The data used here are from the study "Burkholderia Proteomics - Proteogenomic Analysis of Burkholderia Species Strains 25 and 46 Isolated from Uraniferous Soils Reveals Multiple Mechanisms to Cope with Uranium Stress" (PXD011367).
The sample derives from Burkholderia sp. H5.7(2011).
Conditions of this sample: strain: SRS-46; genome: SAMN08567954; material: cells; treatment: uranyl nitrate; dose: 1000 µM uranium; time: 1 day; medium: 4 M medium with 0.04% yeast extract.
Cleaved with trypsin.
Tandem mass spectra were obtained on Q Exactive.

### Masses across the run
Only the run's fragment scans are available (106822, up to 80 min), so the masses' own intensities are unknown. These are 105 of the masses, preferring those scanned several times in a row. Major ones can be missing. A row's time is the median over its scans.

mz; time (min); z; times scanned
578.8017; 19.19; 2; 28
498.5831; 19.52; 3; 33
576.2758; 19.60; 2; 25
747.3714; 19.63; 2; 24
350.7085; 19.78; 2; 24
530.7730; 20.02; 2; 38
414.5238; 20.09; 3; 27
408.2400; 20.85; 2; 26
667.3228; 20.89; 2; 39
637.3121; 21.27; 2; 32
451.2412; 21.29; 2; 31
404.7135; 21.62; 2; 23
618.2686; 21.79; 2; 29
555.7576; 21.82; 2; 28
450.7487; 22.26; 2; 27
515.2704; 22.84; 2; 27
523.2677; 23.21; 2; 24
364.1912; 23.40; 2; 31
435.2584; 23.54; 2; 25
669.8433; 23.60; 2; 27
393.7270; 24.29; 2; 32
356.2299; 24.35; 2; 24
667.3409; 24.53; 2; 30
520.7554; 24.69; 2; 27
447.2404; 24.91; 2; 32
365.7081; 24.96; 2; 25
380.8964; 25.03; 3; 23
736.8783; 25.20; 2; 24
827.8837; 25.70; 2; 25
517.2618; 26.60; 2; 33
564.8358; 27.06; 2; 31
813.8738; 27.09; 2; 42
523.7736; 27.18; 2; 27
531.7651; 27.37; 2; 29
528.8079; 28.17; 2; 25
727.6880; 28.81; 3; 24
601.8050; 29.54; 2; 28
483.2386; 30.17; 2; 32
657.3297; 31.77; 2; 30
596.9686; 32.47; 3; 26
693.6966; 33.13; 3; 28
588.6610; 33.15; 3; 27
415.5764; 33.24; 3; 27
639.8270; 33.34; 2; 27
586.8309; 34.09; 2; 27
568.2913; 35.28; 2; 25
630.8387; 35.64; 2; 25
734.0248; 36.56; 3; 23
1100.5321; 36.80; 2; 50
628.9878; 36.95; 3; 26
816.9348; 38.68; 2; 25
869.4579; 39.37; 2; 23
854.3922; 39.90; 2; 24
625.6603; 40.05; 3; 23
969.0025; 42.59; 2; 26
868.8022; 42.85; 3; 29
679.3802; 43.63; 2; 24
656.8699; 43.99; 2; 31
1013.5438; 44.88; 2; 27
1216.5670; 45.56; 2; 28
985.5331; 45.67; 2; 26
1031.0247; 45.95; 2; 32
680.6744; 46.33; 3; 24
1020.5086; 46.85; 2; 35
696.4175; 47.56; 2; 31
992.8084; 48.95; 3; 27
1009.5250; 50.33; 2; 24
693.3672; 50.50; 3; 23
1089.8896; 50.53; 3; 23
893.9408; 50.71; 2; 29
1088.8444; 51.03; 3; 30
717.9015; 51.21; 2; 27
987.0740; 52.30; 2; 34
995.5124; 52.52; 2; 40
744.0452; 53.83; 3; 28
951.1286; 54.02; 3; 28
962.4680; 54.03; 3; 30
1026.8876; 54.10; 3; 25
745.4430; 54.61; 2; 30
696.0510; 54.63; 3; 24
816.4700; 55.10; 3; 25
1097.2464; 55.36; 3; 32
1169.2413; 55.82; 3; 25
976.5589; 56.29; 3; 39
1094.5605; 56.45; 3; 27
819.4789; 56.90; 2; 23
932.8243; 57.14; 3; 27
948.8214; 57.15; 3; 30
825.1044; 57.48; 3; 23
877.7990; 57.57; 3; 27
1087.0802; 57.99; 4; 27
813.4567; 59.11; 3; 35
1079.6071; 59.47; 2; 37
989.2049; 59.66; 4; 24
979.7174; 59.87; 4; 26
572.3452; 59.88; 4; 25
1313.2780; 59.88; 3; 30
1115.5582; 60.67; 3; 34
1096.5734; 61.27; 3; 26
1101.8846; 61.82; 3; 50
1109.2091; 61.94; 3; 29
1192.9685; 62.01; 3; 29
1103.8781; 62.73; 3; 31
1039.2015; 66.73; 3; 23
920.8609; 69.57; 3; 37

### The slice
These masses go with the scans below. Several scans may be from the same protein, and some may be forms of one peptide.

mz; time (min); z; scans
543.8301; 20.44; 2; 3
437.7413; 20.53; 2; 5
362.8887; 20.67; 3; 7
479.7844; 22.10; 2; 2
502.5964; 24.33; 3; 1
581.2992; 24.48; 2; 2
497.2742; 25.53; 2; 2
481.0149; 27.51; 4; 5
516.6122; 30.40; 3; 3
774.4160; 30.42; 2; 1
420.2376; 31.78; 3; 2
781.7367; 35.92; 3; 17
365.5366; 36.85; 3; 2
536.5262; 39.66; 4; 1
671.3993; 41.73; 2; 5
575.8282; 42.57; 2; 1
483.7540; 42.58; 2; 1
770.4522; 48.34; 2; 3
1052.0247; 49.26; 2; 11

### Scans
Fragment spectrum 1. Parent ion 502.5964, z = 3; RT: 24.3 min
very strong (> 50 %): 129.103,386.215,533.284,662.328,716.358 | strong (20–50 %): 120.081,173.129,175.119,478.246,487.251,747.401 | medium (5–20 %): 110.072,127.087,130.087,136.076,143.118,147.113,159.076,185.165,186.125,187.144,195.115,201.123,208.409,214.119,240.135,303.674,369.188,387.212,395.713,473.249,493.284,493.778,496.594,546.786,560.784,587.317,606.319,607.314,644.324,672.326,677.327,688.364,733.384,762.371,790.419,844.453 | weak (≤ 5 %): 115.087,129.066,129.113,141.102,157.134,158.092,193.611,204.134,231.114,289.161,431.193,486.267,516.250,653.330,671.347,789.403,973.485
Ion assignments:
- 120.08: immonium F
- 129.11: immonium R
- 158.09: y1-NH3
- 173.13: a2
- 175.12: y1
- 193.61: y3++
- 201.12: b2
- 289.16: y2
- 369.19: y3-NH3
- 386.22: y3
- 395.71: y6++
- 478.25: b8-H2O++
- 486.27: b4
- 487.25: b8++
- 496.59: precursor-H2O+++
- 516.25: y4-NH3
- 533.28: y4
- 560.78: b9++
- 587.32: b5
- 653.33: y10++
- 662.33: y5
- 688.36: a6
- 716.36: b6
- 790.42: y6
- 844.45: b7
- 973.49: b8
Peptide matches:
1) SIRETEKEFPNR (almost certain, 99%)
From: Chromosome partitioning protein ParB (WK53_17090, A0AAW3N780, Burkholderia ubonensis)

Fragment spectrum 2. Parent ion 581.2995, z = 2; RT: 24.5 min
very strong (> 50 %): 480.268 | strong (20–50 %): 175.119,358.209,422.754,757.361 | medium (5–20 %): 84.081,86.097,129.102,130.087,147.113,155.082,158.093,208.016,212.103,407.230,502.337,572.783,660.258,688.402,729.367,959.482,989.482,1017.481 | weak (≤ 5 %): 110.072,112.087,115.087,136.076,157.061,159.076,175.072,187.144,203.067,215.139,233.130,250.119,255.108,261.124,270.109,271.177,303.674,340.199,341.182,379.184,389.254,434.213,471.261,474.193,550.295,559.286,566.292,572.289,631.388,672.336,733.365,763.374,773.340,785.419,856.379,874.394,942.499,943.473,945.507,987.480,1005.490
Ion assignments:
- 86.10: immonium L/I
- 112.09: immonium R-NH3
- 158.09: y1-NH3
- 175.07: a2
- 175.12: y1
- 187.14: internal IT-CO
- 203.07: b2
- 215.14: internal IT
- 271.18: y2-NH3
- 389.25: y3
- 422.75: y7++
- 471.26: y8-H2O++
- 474.19: b4
- 480.27: y8++
- 502.34: y4
- 572.29: precursor-H2O++
- 572.78: precursor-NH3++
- 631.39: y5
- 660.26: b6
- 688.40: y6
- 773.34: b7
- 856.38: b8-H2O
- 874.39: b8
- 942.50: y8-NH3
- 959.48: a9
- 987.48: b9
Peptide matches:
1) SDDRGEITLR (almost certain, 99%)
From: Peroxidase (WI38_04575, A0A117WQC0, Burkholderia ubonensis)

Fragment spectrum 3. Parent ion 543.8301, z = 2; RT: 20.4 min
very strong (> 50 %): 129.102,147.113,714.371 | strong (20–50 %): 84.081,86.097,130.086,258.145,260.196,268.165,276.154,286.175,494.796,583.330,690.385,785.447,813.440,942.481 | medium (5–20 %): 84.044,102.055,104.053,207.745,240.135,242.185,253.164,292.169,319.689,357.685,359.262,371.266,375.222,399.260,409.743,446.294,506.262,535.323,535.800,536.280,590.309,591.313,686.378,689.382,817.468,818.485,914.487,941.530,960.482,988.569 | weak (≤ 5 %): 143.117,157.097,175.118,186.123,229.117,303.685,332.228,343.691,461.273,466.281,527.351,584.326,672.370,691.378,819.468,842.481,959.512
Ion assignments:
- 84.04: immonium E-H2O
- 84.08: immonium K-NH3
- 86.10: immonium L/I
- 102.06: immonium E
- 129.10: a2
- 130.09: y1-NH3
- 147.11: y1
- 157.10: b2
- 242.19: a3
- 332.23: y3
- 461.27: y4
- 535.32: precursor-NH3++
- 590.31: y5
- 689.38: y6
- 817.47: y7
Peptide matches:
1) VGIKVEEGKK (almost certain, 99%)
From: Large ribosomal subunit protein uL24 (rplX, A0A081V0X5, Burkholderia cepacia)
Likely co-fragmented peptide: IRNAQMVEK/2 at m/z 544.80, with y2 276.15, y3 375.22, y4 506.26, b5 583.33, b6 714.37, b7 813.44, b8 942.48

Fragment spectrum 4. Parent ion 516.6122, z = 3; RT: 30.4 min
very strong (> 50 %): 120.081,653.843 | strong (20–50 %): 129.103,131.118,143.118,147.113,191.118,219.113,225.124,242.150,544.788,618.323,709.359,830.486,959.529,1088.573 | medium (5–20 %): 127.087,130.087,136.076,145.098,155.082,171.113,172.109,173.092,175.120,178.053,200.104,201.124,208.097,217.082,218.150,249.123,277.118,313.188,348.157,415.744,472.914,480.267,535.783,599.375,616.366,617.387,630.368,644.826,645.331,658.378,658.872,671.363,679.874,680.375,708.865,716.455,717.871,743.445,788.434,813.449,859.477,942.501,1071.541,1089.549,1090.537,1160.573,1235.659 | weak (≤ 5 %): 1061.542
Ion assignments:
- 120.08: immonium F
- 129.10: y1-H2O
- 130.09: y1-NH3
- 147.11: y1
- 172.11: internal QA-CO
- 191.12: internal AF-CO
- 200.10: internal QA
- 201.12: y2-NH3
- 217.08: internal ES
- 218.15: y2
- 219.11: internal AF
- 225.12: b2-NH3
- 242.15: b2
- 249.12: internal FE-CO
- 277.12: internal FE
- 313.19: b3
- 348.16: internal AFE
- 415.74: y7++
- 480.27: y8++
- 535.78: y9-H2O++
- 544.79: y9++
- 618.32: y10++
- 630.37: y5
- 645.33: y11-NH3++
- 653.84: y11++
- 708.87: y12-H2O++
- 709.36: y12-NH3++
- 717.87: y12++
- 830.49: y7
- 942.50: y8-NH3
- 959.53: y8
- 1071.54: y9-NH3
- 1088.57: y9
Peptide matches:
1) LQAFEESLRQQAK (almost certain, 99%)
From: peptidylprolyl isomerase (WI38_02790, A0A102L0J0, Burkholderia ubonensis)

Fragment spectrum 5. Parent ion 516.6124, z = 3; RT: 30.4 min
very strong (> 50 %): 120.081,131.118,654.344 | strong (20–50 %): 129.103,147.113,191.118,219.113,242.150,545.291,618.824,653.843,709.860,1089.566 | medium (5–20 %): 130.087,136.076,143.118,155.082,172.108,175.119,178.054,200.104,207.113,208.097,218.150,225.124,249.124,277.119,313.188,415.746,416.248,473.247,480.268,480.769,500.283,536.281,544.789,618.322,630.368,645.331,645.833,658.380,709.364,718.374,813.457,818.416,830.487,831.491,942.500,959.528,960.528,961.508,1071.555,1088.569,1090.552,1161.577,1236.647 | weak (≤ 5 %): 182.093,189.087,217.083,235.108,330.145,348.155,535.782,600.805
The same precursor as scan 4 and at about the same time. Shared peaks include scan 4's y7, y7++, y8, y8++, y9, y9++, y10++ and y11++.
Ion assignments:
- 120.08: immonium F
- 129.10: y1-H2O
- 130.09: y1-NH3
- 147.11: y1
- 218.15: y2
- 225.12: b2-NH3
- 242.15: b2
- 313.19: b3
- 330.15: internal AFE-H2O
- 348.16: internal AFE
- 415.75: y7++
- 416.25: y7++ iso1
- 480.27: y8++
- 535.78: y9-H2O++
- 536.28: y9-NH3++
- 544.79: y9++
- 545.29: y9++ iso1
- 618.32: y10++
- 630.37: y5
- 645.33: y11-NH3++
- 645.83: y11-NH3++ iso1
- 653.84: y11++
- 709.36: y12-NH3++
- 813.46: y7-NH3
- 830.49: y7
- 831.49: y7 iso1
- 942.50: y8-NH3
- 959.53: y8
- 1088.57: y9
Peptide matches:
1) LQAFEESLRQQAK (almost certain, 99%)
From: peptidylprolyl isomerase (WI38_02790, A0A102L0J0, Burkholderia ubonensis)

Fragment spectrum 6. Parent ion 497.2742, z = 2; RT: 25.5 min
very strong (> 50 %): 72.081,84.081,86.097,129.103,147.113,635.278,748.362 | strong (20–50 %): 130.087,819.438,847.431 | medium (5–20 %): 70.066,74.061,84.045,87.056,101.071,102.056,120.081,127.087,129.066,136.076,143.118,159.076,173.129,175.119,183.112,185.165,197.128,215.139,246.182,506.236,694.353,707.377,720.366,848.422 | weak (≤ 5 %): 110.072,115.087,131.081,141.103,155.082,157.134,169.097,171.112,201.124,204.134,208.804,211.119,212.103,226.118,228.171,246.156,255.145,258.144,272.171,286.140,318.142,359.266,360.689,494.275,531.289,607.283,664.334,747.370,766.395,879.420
Ion assignments:
- 72.08: immonium V
- 84.05: immonium E-H2O
- 84.08: immonium K-NH3
- 86.10: immonium L/I
- 102.06: immonium E
- 129.10: y1-H2O
- 130.09: y1-NH3
- 136.08: immonium Y
- 147.11: y1
- 211.12: b2-NH3
- 228.17: y2-H2O
- 246.18: y2
- 318.14: b5++
- 359.27: y3
- 506.24: b4
- 607.28: a5
- 635.28: b5
- 720.37: a6
- 748.36: b6
- 766.40: y6
- 819.44: a7
- 847.43: b7
Peptide matches:
1) ARYDELVK (almost certain, 99%)
From: peptidylprolyl isomerase (WI38_02790, A0A102L0J0, Burkholderia ubonensis)

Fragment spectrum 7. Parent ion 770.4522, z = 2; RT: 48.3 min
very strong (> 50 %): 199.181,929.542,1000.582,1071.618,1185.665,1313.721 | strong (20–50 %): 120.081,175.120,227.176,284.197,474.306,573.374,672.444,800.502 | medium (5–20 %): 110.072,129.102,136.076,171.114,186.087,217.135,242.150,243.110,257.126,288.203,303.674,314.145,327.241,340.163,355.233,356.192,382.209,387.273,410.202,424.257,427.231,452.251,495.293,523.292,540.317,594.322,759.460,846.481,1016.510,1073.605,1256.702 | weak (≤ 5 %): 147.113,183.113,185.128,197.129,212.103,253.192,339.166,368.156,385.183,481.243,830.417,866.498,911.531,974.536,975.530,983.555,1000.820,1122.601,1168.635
Ion assignments:
- 171.11: internal LG
- 175.12: y1
- 186.09: internal AN
- 199.18: a2
- 227.18: b2
- 242.15: internal LGA
- 243.11: internal GAN
- 257.13: internal ANA
- 284.20: b3
- 288.20: y2
- 314.15: internal GANA
- 327.24: a4
- 355.23: b4
- 356.19: internal LGAN
- 387.27: y3
- 452.25: b5-NH3
- 474.31: y4
- 523.29: b6-NH3
- 540.32: b6
- 573.37: y5
- 594.32: b7-NH3
- 672.44: y6
- 800.50: y7
- 911.53: y8-H2O
- 929.54: y8
- 983.56: y9-NH3
- 1000.58: y9
- 1071.62: y10
- 1168.64: y11-NH3
- 1185.67: y11
- 1256.70: y12
- 1313.72: y13
Peptide matches:
1) LLGANAAEQVVSVLR (almost certain, 99%)
From: Chromosome partitioning protein ParB (WK53_17090, A0AAW3N780, Burkholderia ubonensis)

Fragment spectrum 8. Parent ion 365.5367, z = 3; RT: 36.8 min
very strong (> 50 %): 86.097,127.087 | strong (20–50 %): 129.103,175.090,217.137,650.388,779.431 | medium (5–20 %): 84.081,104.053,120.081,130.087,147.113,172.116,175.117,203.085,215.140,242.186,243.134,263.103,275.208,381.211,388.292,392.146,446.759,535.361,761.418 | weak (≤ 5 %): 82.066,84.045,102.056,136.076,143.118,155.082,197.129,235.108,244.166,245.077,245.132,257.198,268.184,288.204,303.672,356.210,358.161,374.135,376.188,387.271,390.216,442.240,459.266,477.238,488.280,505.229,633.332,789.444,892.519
Ion assignments:
- 84.05: immonium E-H2O
- 84.08: immonium K-NH3
- 86.10: immonium L/I
- 102.06: immonium E
- 104.05: immonium M
- 120.08: immonium F
- 129.10: y1-H2O
- 130.09: y1-NH3
- 147.11: y1
- 175.09: a2
- 203.09: b2
- 215.14: internal IE-CO
- 217.14: internal MI-CO
- 235.11: internal DF-CO
- 242.19: internal LK
- 243.13: internal IE
- 245.08: internal ED
- 245.13: internal MI
- 257.20: y2-H2O
- 263.10: internal DF
- 268.18: y4++
- 275.21: y2
- 358.16: internal IED
- 374.14: internal EDF-H2O
- 376.19: internal DFL
- 381.21: y6-H2O++
- 388.29: y3
- 390.22: y6++
- 392.15: internal EDF
- 446.76: y7++
- 505.23: internal IEDF
- 535.36: y4
- 650.39: y5
- 761.42: y6-H2O
- 779.43: y6
- 892.52: y7
Peptide matches:
1) AMIEDFLKK (almost certain, 99%)
From: peptidylprolyl isomerase (WI38_02790, A0A102L0J0, Burkholderia ubonensis)

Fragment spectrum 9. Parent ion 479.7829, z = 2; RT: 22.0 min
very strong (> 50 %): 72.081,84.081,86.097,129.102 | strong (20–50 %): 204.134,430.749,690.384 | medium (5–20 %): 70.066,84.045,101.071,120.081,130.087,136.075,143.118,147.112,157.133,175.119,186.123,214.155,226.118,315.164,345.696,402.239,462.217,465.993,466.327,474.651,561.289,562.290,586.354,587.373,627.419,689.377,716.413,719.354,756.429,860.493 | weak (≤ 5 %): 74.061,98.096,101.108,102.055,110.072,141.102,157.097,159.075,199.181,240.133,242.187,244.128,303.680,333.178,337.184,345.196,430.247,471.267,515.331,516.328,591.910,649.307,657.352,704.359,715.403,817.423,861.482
Against scan 3, the neutral mass is about 128.09 Da lighter. The peaks in common include scan 3's b2 and y1. Shifted by that mass: that scan's y3 to 204.13 (y2 here), y4 to 333.18 (y3 here), y5 to 462.22 (y4 here), y6 to 561.29 (y5 here), y7 to 689.38 (y6 here).
Ion assignments:
- 72.08: immonium V
- 84.05: immonium E-H2O
- 84.08: immonium K-NH3
- 86.10: immonium L/I
- 101.11: immonium K
- 102.06: immonium E
- 129.10: a2
- 130.09: y1-NH3
- 147.11: y1
- 157.10: b2
- 186.12: y2-H2O
- 204.13: y2
- 242.19: a3
- 315.16: y3-H2O
- 333.18: y3
- 345.20: y6++
- 430.25: y8++
- 462.22: y4
- 471.27: precursor-NH3++
- 561.29: y5
- 689.38: y6
Peptide matches:
1) VGIKVEEGK (almost certain, 99%)
From: Large ribosomal subunit protein uL24 (rplX, A0A081V0X5, Burkholderia cepacia)

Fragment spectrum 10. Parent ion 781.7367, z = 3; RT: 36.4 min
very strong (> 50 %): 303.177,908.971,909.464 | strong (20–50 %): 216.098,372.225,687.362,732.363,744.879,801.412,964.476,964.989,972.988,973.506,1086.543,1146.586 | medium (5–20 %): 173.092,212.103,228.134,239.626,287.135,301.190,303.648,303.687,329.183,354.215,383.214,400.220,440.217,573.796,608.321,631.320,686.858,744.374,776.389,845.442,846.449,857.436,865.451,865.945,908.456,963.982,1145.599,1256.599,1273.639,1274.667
Ion assignments: -
Peptide matches: no reliable match

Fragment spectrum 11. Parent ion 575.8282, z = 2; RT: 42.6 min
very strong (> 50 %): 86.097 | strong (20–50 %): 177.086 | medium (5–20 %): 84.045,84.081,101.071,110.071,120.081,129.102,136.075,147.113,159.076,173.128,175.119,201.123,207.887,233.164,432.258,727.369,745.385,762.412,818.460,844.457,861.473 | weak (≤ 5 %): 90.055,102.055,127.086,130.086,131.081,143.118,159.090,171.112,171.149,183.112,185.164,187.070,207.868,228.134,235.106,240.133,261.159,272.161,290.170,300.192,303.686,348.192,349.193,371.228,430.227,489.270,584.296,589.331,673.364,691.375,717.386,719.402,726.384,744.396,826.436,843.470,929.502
Ion assignments:
- 86.10: immonium L/I
- 90.06: y1
- 120.08: immonium F
- 143.12: internal AV-CO
- 159.08: y2-H2O
- 171.11: internal AV
- 173.13: internal LS-CO
- 177.09: y2
- 183.11: internal LS-H2O
- 201.12: internal LS
- 228.13: internal GAV
- 233.16: a2
- 261.16: b2
- 272.16: y3-H2O
- 290.17: y3
- 300.19: internal VLS
- 371.23: y4-H2O
- 432.26: b3
- 673.36: b6-H2O
- 691.38: b6
- 744.40: b7-H2O
- 745.39: b7-NH3
- 762.41: b7
- 843.47: b8-H2O
- 844.46: b8-NH3
- 861.47: b8
Peptide matches:
1) FLK[Carbamyl]TTGAVLSA (highly likely, 90%)
From: Large ribosomal subunit protein uL24 (rplX, A0A081V0X5, Burkholderia cepacia)

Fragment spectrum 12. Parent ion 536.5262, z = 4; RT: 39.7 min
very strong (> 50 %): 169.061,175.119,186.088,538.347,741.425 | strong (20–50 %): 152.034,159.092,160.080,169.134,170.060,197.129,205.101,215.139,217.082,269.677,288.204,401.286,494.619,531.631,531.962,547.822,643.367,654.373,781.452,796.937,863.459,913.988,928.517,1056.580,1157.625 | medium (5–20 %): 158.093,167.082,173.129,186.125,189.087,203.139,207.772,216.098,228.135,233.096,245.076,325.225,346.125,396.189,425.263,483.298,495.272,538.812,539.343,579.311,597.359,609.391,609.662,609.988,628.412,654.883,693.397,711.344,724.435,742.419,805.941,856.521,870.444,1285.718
Ion assignments:
- 158.09: a2
- 159.09: immonium W
- 169.06: b2-NH3
- 169.13: internal PV-CO
- 175.12: y1
- 186.09: b2
- 189.09: internal TD-CO
- 197.13: internal PV
- 205.10: internal MT-CO
- 217.08: internal TD
- 233.10: internal MT
- 245.08: internal DE
- 269.68: y4++
- 288.20: y2
- 325.23: internal PVK
- 346.13: internal TDE
- 401.29: y3
- 494.62: y12+++
- 538.35: y4
- 579.31: y9++
- 609.66: y15+++
- 643.37: y10++
- 724.44: y5
- 741.43: y12++
- 781.45: y6
- 796.94: y13-H2O++
- 805.94: y13++
- 863.46: y14++
- 913.99: y15++
- 928.52: y7
- 1056.58: y8
- 1157.63: y9
- 1285.72: y10
Peptide matches:
1) GQMTDEPVKTQFGWHIIR (almost certain, 99%)
From: peptidylprolyl isomerase (WI38_02790, A0A102L0J0, Burkholderia ubonensis)

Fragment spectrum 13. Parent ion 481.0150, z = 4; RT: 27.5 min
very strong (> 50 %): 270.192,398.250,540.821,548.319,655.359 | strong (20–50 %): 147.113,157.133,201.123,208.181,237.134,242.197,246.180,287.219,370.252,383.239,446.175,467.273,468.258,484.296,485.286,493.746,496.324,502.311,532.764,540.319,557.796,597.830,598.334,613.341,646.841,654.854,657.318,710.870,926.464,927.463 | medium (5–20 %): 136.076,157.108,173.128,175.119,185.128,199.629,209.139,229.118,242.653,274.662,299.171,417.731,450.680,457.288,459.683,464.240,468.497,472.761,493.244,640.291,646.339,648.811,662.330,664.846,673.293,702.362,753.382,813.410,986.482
Ion assignments: -
Peptide matches: unknown

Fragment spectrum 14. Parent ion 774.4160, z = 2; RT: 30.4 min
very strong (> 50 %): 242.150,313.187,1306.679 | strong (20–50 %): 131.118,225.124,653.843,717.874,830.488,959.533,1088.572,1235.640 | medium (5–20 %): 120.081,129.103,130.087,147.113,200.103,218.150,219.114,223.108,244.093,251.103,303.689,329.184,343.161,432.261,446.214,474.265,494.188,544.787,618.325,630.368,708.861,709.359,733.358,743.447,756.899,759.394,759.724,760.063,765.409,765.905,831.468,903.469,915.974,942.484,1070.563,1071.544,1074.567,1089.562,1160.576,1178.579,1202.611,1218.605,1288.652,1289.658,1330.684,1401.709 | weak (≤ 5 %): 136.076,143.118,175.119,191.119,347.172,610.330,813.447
Same neutral mass as scan 5, in a different charge state and at about the same time. Shared peaks include scan 5's y2, y5, y7, y8, y9, y9++, y10++ and y11++.
Ion assignments:
- 120.08: immonium F
- 129.10: y1-H2O
- 130.09: y1-NH3
- 147.11: y1
- 191.12: internal AF-CO
- 200.10: internal QA
- 218.15: y2
- 219.11: internal AF
- 225.12: b2-NH3
- 242.15: b2
- 313.19: b3
- 329.18: y3-NH3
- 347.17: internal QAF
- 474.27: y4
- 544.79: y9++
- 618.33: y10++
- 630.37: y5
- 653.84: y11++
- 708.86: y12-H2O++
- 709.36: y12-NH3++
- 717.87: y12++
- 743.45: y6
- 765.41: precursor-H2O++
- 765.91: precursor-NH3++
- 813.45: y7-NH3
- 830.49: y7
- 959.53: y8
- 1070.56: y9-H2O
- 1071.54: y9-NH3
- 1074.57: b9
- 1088.57: y9
- 1202.61: b10
- 1218.61: y10-NH3
- 1235.64: y10
- 1288.65: y11-H2O
- 1289.66: y11-NH3
- 1306.68: y11
- 1330.68: b11
- 1401.71: b12
Peptide matches:
1) LQAFEESLRQQAK (almost certain, 99%)
From: peptidylprolyl isomerase (WI38_02790, A0A102L0J0, Burkholderia ubonensis)

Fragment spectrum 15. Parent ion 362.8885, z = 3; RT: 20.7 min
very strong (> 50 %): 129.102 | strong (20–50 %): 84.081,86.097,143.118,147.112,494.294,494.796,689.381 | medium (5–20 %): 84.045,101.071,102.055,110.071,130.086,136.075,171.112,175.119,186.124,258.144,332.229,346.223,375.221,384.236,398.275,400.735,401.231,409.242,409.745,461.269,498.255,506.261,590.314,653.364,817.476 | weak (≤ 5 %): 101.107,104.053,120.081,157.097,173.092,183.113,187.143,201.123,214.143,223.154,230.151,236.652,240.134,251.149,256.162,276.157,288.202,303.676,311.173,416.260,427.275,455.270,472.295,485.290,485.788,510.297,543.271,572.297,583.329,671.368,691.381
Same neutral mass as scan 3, at another charge and at about the same time. The peaks in common include that scan's b2, y1, y3, y4, y5, y6 and y7.
Ion assignments:
- 84.05: immonium E-H2O
- 84.08: immonium K-NH3
- 86.10: immonium L/I
- 101.11: immonium K
- 102.06: immonium E
- 129.10: a2
- 130.09: y1-NH3
- 143.12: internal GI-CO
- 147.11: y1
- 157.10: b2
- 171.11: internal GI
- 186.12: internal GK
- 332.23: y3
- 398.28: b4
- 409.24: y7++
- 461.27: y4
- 485.29: y9-H2O++
- 494.29: y9++
- 572.30: y5-H2O
- 590.31: y5
- 671.37: y6-H2O
- 689.38: y6
- 817.48: y7
Peptide matches:
1) VGIKVEEGKK (almost certain, 99%)
From: Large ribosomal subunit protein uL24 (rplX, A0A081V0X5, Burkholderia cepacia)
Likely co-fragmented peptide: IRNAQMVEK/3 at m/z 363.53, with y2 276.16, y3 375.22, b3 384.24, b4 455.27, y4 506.26, b5 583.33

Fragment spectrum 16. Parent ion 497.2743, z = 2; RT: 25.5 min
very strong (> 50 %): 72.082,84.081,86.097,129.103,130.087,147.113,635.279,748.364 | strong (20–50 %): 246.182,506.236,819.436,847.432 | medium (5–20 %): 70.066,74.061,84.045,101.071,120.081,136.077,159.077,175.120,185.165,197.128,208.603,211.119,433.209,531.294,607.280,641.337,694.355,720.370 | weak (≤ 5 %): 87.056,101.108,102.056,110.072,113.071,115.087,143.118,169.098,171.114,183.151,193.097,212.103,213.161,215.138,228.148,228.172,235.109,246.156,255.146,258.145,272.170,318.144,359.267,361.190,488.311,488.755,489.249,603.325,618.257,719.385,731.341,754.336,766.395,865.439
Same precursor as scan 6 and at about the same time. The peaks in common include scan 6's b5, b5++, b6, b7, y1, y2, y3 and y6.
Ion assignments:
- 72.08: immonium V
- 84.05: immonium E-H2O
- 84.08: immonium K-NH3
- 86.10: immonium L/I
- 101.11: immonium K
- 102.06: immonium E
- 129.10: y1-H2O
- 130.09: y1-NH3
- 136.08: immonium Y
- 147.11: y1
- 185.17: internal LV-CO
- 211.12: b2-NH3
- 213.16: internal LV
- 228.15: b2
- 228.17: y2-H2O
- 246.18: y2
- 318.14: b5++
- 359.27: y3
- 488.31: y4
- 488.76: precursor-NH3++
- 506.24: b4
- 607.28: a5
- 618.26: b5-NH3
- 635.28: b5
- 720.37: a6
- 731.34: b6-NH3
- 748.36: b6
- 766.40: y6
- 819.44: a7
- 847.43: b7
Peptide matches:
1) ARYDELVK (almost certain, 99%)
From: peptidylprolyl isomerase (WI38_02790, A0A102L0J0, Burkholderia ubonensis)

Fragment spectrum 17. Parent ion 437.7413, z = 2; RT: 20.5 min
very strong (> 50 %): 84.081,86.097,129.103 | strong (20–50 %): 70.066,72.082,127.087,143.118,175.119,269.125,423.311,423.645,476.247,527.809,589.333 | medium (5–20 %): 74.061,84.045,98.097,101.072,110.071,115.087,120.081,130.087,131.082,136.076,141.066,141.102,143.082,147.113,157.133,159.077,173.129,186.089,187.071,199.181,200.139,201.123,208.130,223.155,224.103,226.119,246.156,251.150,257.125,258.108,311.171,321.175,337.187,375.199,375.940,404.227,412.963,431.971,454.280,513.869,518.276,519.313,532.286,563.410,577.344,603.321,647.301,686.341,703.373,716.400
Ion assignments:
- 84.05: immonium Q-NH3
- 86.10: immonium L/I
- 101.07: immonium Q
- 131.08: a2
- 141.07: b2-H2O
- 159.08: b2
- 175.12: y1
- 404.23: y4
- 532.29: y5
- 603.32: y6
- 716.40: y7
Peptide matches:
1) SALAQAASR (almost certain, 99%)
From: 2-aminoethylphosphonate--pyruvate transaminase (phnW, A0ABD4E262, Burkholderia ubonensis)

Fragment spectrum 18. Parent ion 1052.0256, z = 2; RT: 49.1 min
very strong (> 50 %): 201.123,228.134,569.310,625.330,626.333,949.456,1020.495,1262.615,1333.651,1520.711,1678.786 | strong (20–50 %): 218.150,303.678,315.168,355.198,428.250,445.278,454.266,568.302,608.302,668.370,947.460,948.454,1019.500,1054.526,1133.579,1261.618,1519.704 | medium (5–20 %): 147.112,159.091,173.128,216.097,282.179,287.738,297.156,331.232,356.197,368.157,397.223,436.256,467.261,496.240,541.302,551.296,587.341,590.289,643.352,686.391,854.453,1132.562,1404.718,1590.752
Ion assignments: -
Peptide matches: unidentified

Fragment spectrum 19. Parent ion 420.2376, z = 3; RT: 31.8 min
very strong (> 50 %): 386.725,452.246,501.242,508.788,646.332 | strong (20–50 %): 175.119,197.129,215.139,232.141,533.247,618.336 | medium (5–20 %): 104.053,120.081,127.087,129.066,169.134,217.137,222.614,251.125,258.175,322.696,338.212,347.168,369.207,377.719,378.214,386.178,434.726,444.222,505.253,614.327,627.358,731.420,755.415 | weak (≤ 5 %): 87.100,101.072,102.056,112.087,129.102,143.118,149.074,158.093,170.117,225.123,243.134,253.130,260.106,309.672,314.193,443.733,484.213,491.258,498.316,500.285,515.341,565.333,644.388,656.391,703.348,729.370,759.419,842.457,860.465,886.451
Ion assignments:
- 101.07: immonium Q
- 102.06: a1
- 104.05: immonium M
- 112.09: immonium R-NH3
- 158.09: y1-NH3
- 175.12: y1
- 215.14: a2
- 225.12: b2-H2O
- 243.13: b2
- 258.18: y4++
- 260.11: internal MQ
- 314.19: y2-NH3
- 322.70: y5++
- 377.72: y6-H2O++
- 378.21: y6-NH3++
- 386.73: y6++
- 443.73: y7-NH3++
- 452.25: y7++
- 498.32: y4-NH3
- 508.79: y8++
- 515.34: y4
- 565.33: y9++
- 627.36: y5-NH3
- 644.39: y5
- 755.42: y6-NH3
- 886.45: y7-NH3
Peptide matches:
1) EILMQEAIRR (almost certain, 99%)
From: peptidylprolyl isomerase (WI38_02790, A0A102L0J0, Burkholderia ubonensis)

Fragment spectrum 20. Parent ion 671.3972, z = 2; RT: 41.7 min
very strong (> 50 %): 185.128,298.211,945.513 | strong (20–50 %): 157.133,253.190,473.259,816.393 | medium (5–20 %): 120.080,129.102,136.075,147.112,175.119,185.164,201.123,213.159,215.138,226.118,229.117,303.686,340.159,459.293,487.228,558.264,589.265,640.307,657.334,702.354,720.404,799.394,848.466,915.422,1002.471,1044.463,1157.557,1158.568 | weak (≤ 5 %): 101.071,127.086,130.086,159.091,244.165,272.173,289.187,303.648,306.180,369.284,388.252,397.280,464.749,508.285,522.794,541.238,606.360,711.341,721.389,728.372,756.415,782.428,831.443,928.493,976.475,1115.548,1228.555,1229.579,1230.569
Ion assignments: -
Peptide matches: unassigned

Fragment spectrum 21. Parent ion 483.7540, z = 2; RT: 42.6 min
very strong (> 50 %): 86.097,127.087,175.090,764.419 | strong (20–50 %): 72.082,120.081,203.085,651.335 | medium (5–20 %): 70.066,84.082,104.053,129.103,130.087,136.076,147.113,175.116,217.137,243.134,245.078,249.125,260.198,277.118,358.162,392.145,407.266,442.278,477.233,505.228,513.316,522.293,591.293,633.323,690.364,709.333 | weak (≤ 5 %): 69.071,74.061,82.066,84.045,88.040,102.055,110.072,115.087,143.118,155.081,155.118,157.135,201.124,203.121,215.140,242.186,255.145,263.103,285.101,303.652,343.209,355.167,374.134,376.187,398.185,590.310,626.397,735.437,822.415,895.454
Relative to scan 8, this peptide measures about 128.09 Da lighter. Recurring here: scan 8's b2 and y1. Shifted by that mass: that scan's y3 to 260.20 (y2 here), y4 to 407.27 (y3 here), y5 to 522.29 (y4 here), y6 to 651.34 (y5 here), y7 to 764.42 (y6 here).
Ion assignments:
- 84.05: immonium E-H2O
- 84.08: immonium K-NH3
- 86.10: immonium L/I
- 88.04: immonium D
- 102.06: immonium E
- 104.05: immonium M
- 120.08: immonium F
- 129.10: y1-H2O
- 130.09: y1-NH3
- 147.11: y1
- 175.09: a2
- 203.09: b2
- 215.14: internal IE-CO
- 242.19: y2-H2O
- 243.13: internal IE
- 245.08: internal ED
- 260.20: y2
- 263.10: internal DF
- 358.16: internal IED
- 374.13: internal EDF-H2O
- 376.19: internal DFL
- 392.15: internal EDF
- 407.27: y3
- 505.23: internal IEDF
- 522.29: y4
- 633.32: y5-H2O
- 651.34: y5
- 764.42: y6
- 895.45: y7
Peptide matches:
1) AMIEDFLK (almost certain, 99%)
From: peptidylprolyl isomerase (WI38_02790, A0A102L0J0, Burkholderia ubonensis)

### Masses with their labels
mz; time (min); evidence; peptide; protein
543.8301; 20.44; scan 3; VGIKVEEGKK; rplX
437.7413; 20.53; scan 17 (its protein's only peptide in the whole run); SALAQAASR; phnW (rests on one peptide)
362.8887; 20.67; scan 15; VGIKVEEGKK; rplX
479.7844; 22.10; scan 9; VGIKVEEGK; rplX
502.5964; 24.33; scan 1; SIRETEKEFPNR; Chromosome partitioning protein ParB (A0AAW3N780)
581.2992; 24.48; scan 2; SDDRGEITLR; Peroxidase (A0A117WQC0)
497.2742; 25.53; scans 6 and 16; ARYDELVK; peptidylprolyl isomerase (A0A102L0J0)
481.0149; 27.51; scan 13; not assigned; -
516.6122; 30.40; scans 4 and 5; LQAFEESLRQQAK; peptidylprolyl isomerase (A0A102L0J0)
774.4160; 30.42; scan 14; LQAFEESLRQQAK; peptidylprolyl isomerase (A0A102L0J0)
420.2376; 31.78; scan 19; EILMQEAIRR; peptidylprolyl isomerase (A0A102L0J0)
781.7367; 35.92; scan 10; not assigned; -
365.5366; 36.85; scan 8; AMIEDFLKK; peptidylprolyl isomerase (A0A102L0J0)
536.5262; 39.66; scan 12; GQMTDEPVKTQFGWHIIR; peptidylprolyl isomerase (A0A102L0J0)
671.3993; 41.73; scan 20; not assigned; -
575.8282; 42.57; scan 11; FLK[Carbamyl]TTGAVLSA; rplX
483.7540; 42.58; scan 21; AMIEDFLK; peptidylprolyl isomerase (A0A102L0J0)
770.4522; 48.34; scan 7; LLGANAAEQVVSVLR; Chromosome partitioning protein ParB (A0AAW3N780)
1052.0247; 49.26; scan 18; not assigned; -

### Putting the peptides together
- Scans 1 and 7: 2 peptides of Chromosome partitioning protein ParB (WK53_17090, A0AAW3N780, Burkholderia ubonensis). These scans cover residues 162-173 and 210-224 of its 322 residues.
- Scans 3, 9, 11 and 15: 3 peptides of Large ribosomal subunit protein uL24 (rplX, A0A081V0X5, Burkholderia cepacia). These scans cover residues 80-89 and 92-102 of its 102 residues.
- Scans 4, 5, 6, 8, 12, 14, 16, 19 and 21: 6 peptides of peptidylprolyl isomerase (WI38_02790, A0A102L0J0, Burkholderia ubonensis). These scans cover residues 68-77, 100-108, 118-125, 200-217 and 245-257 of its 259 residues.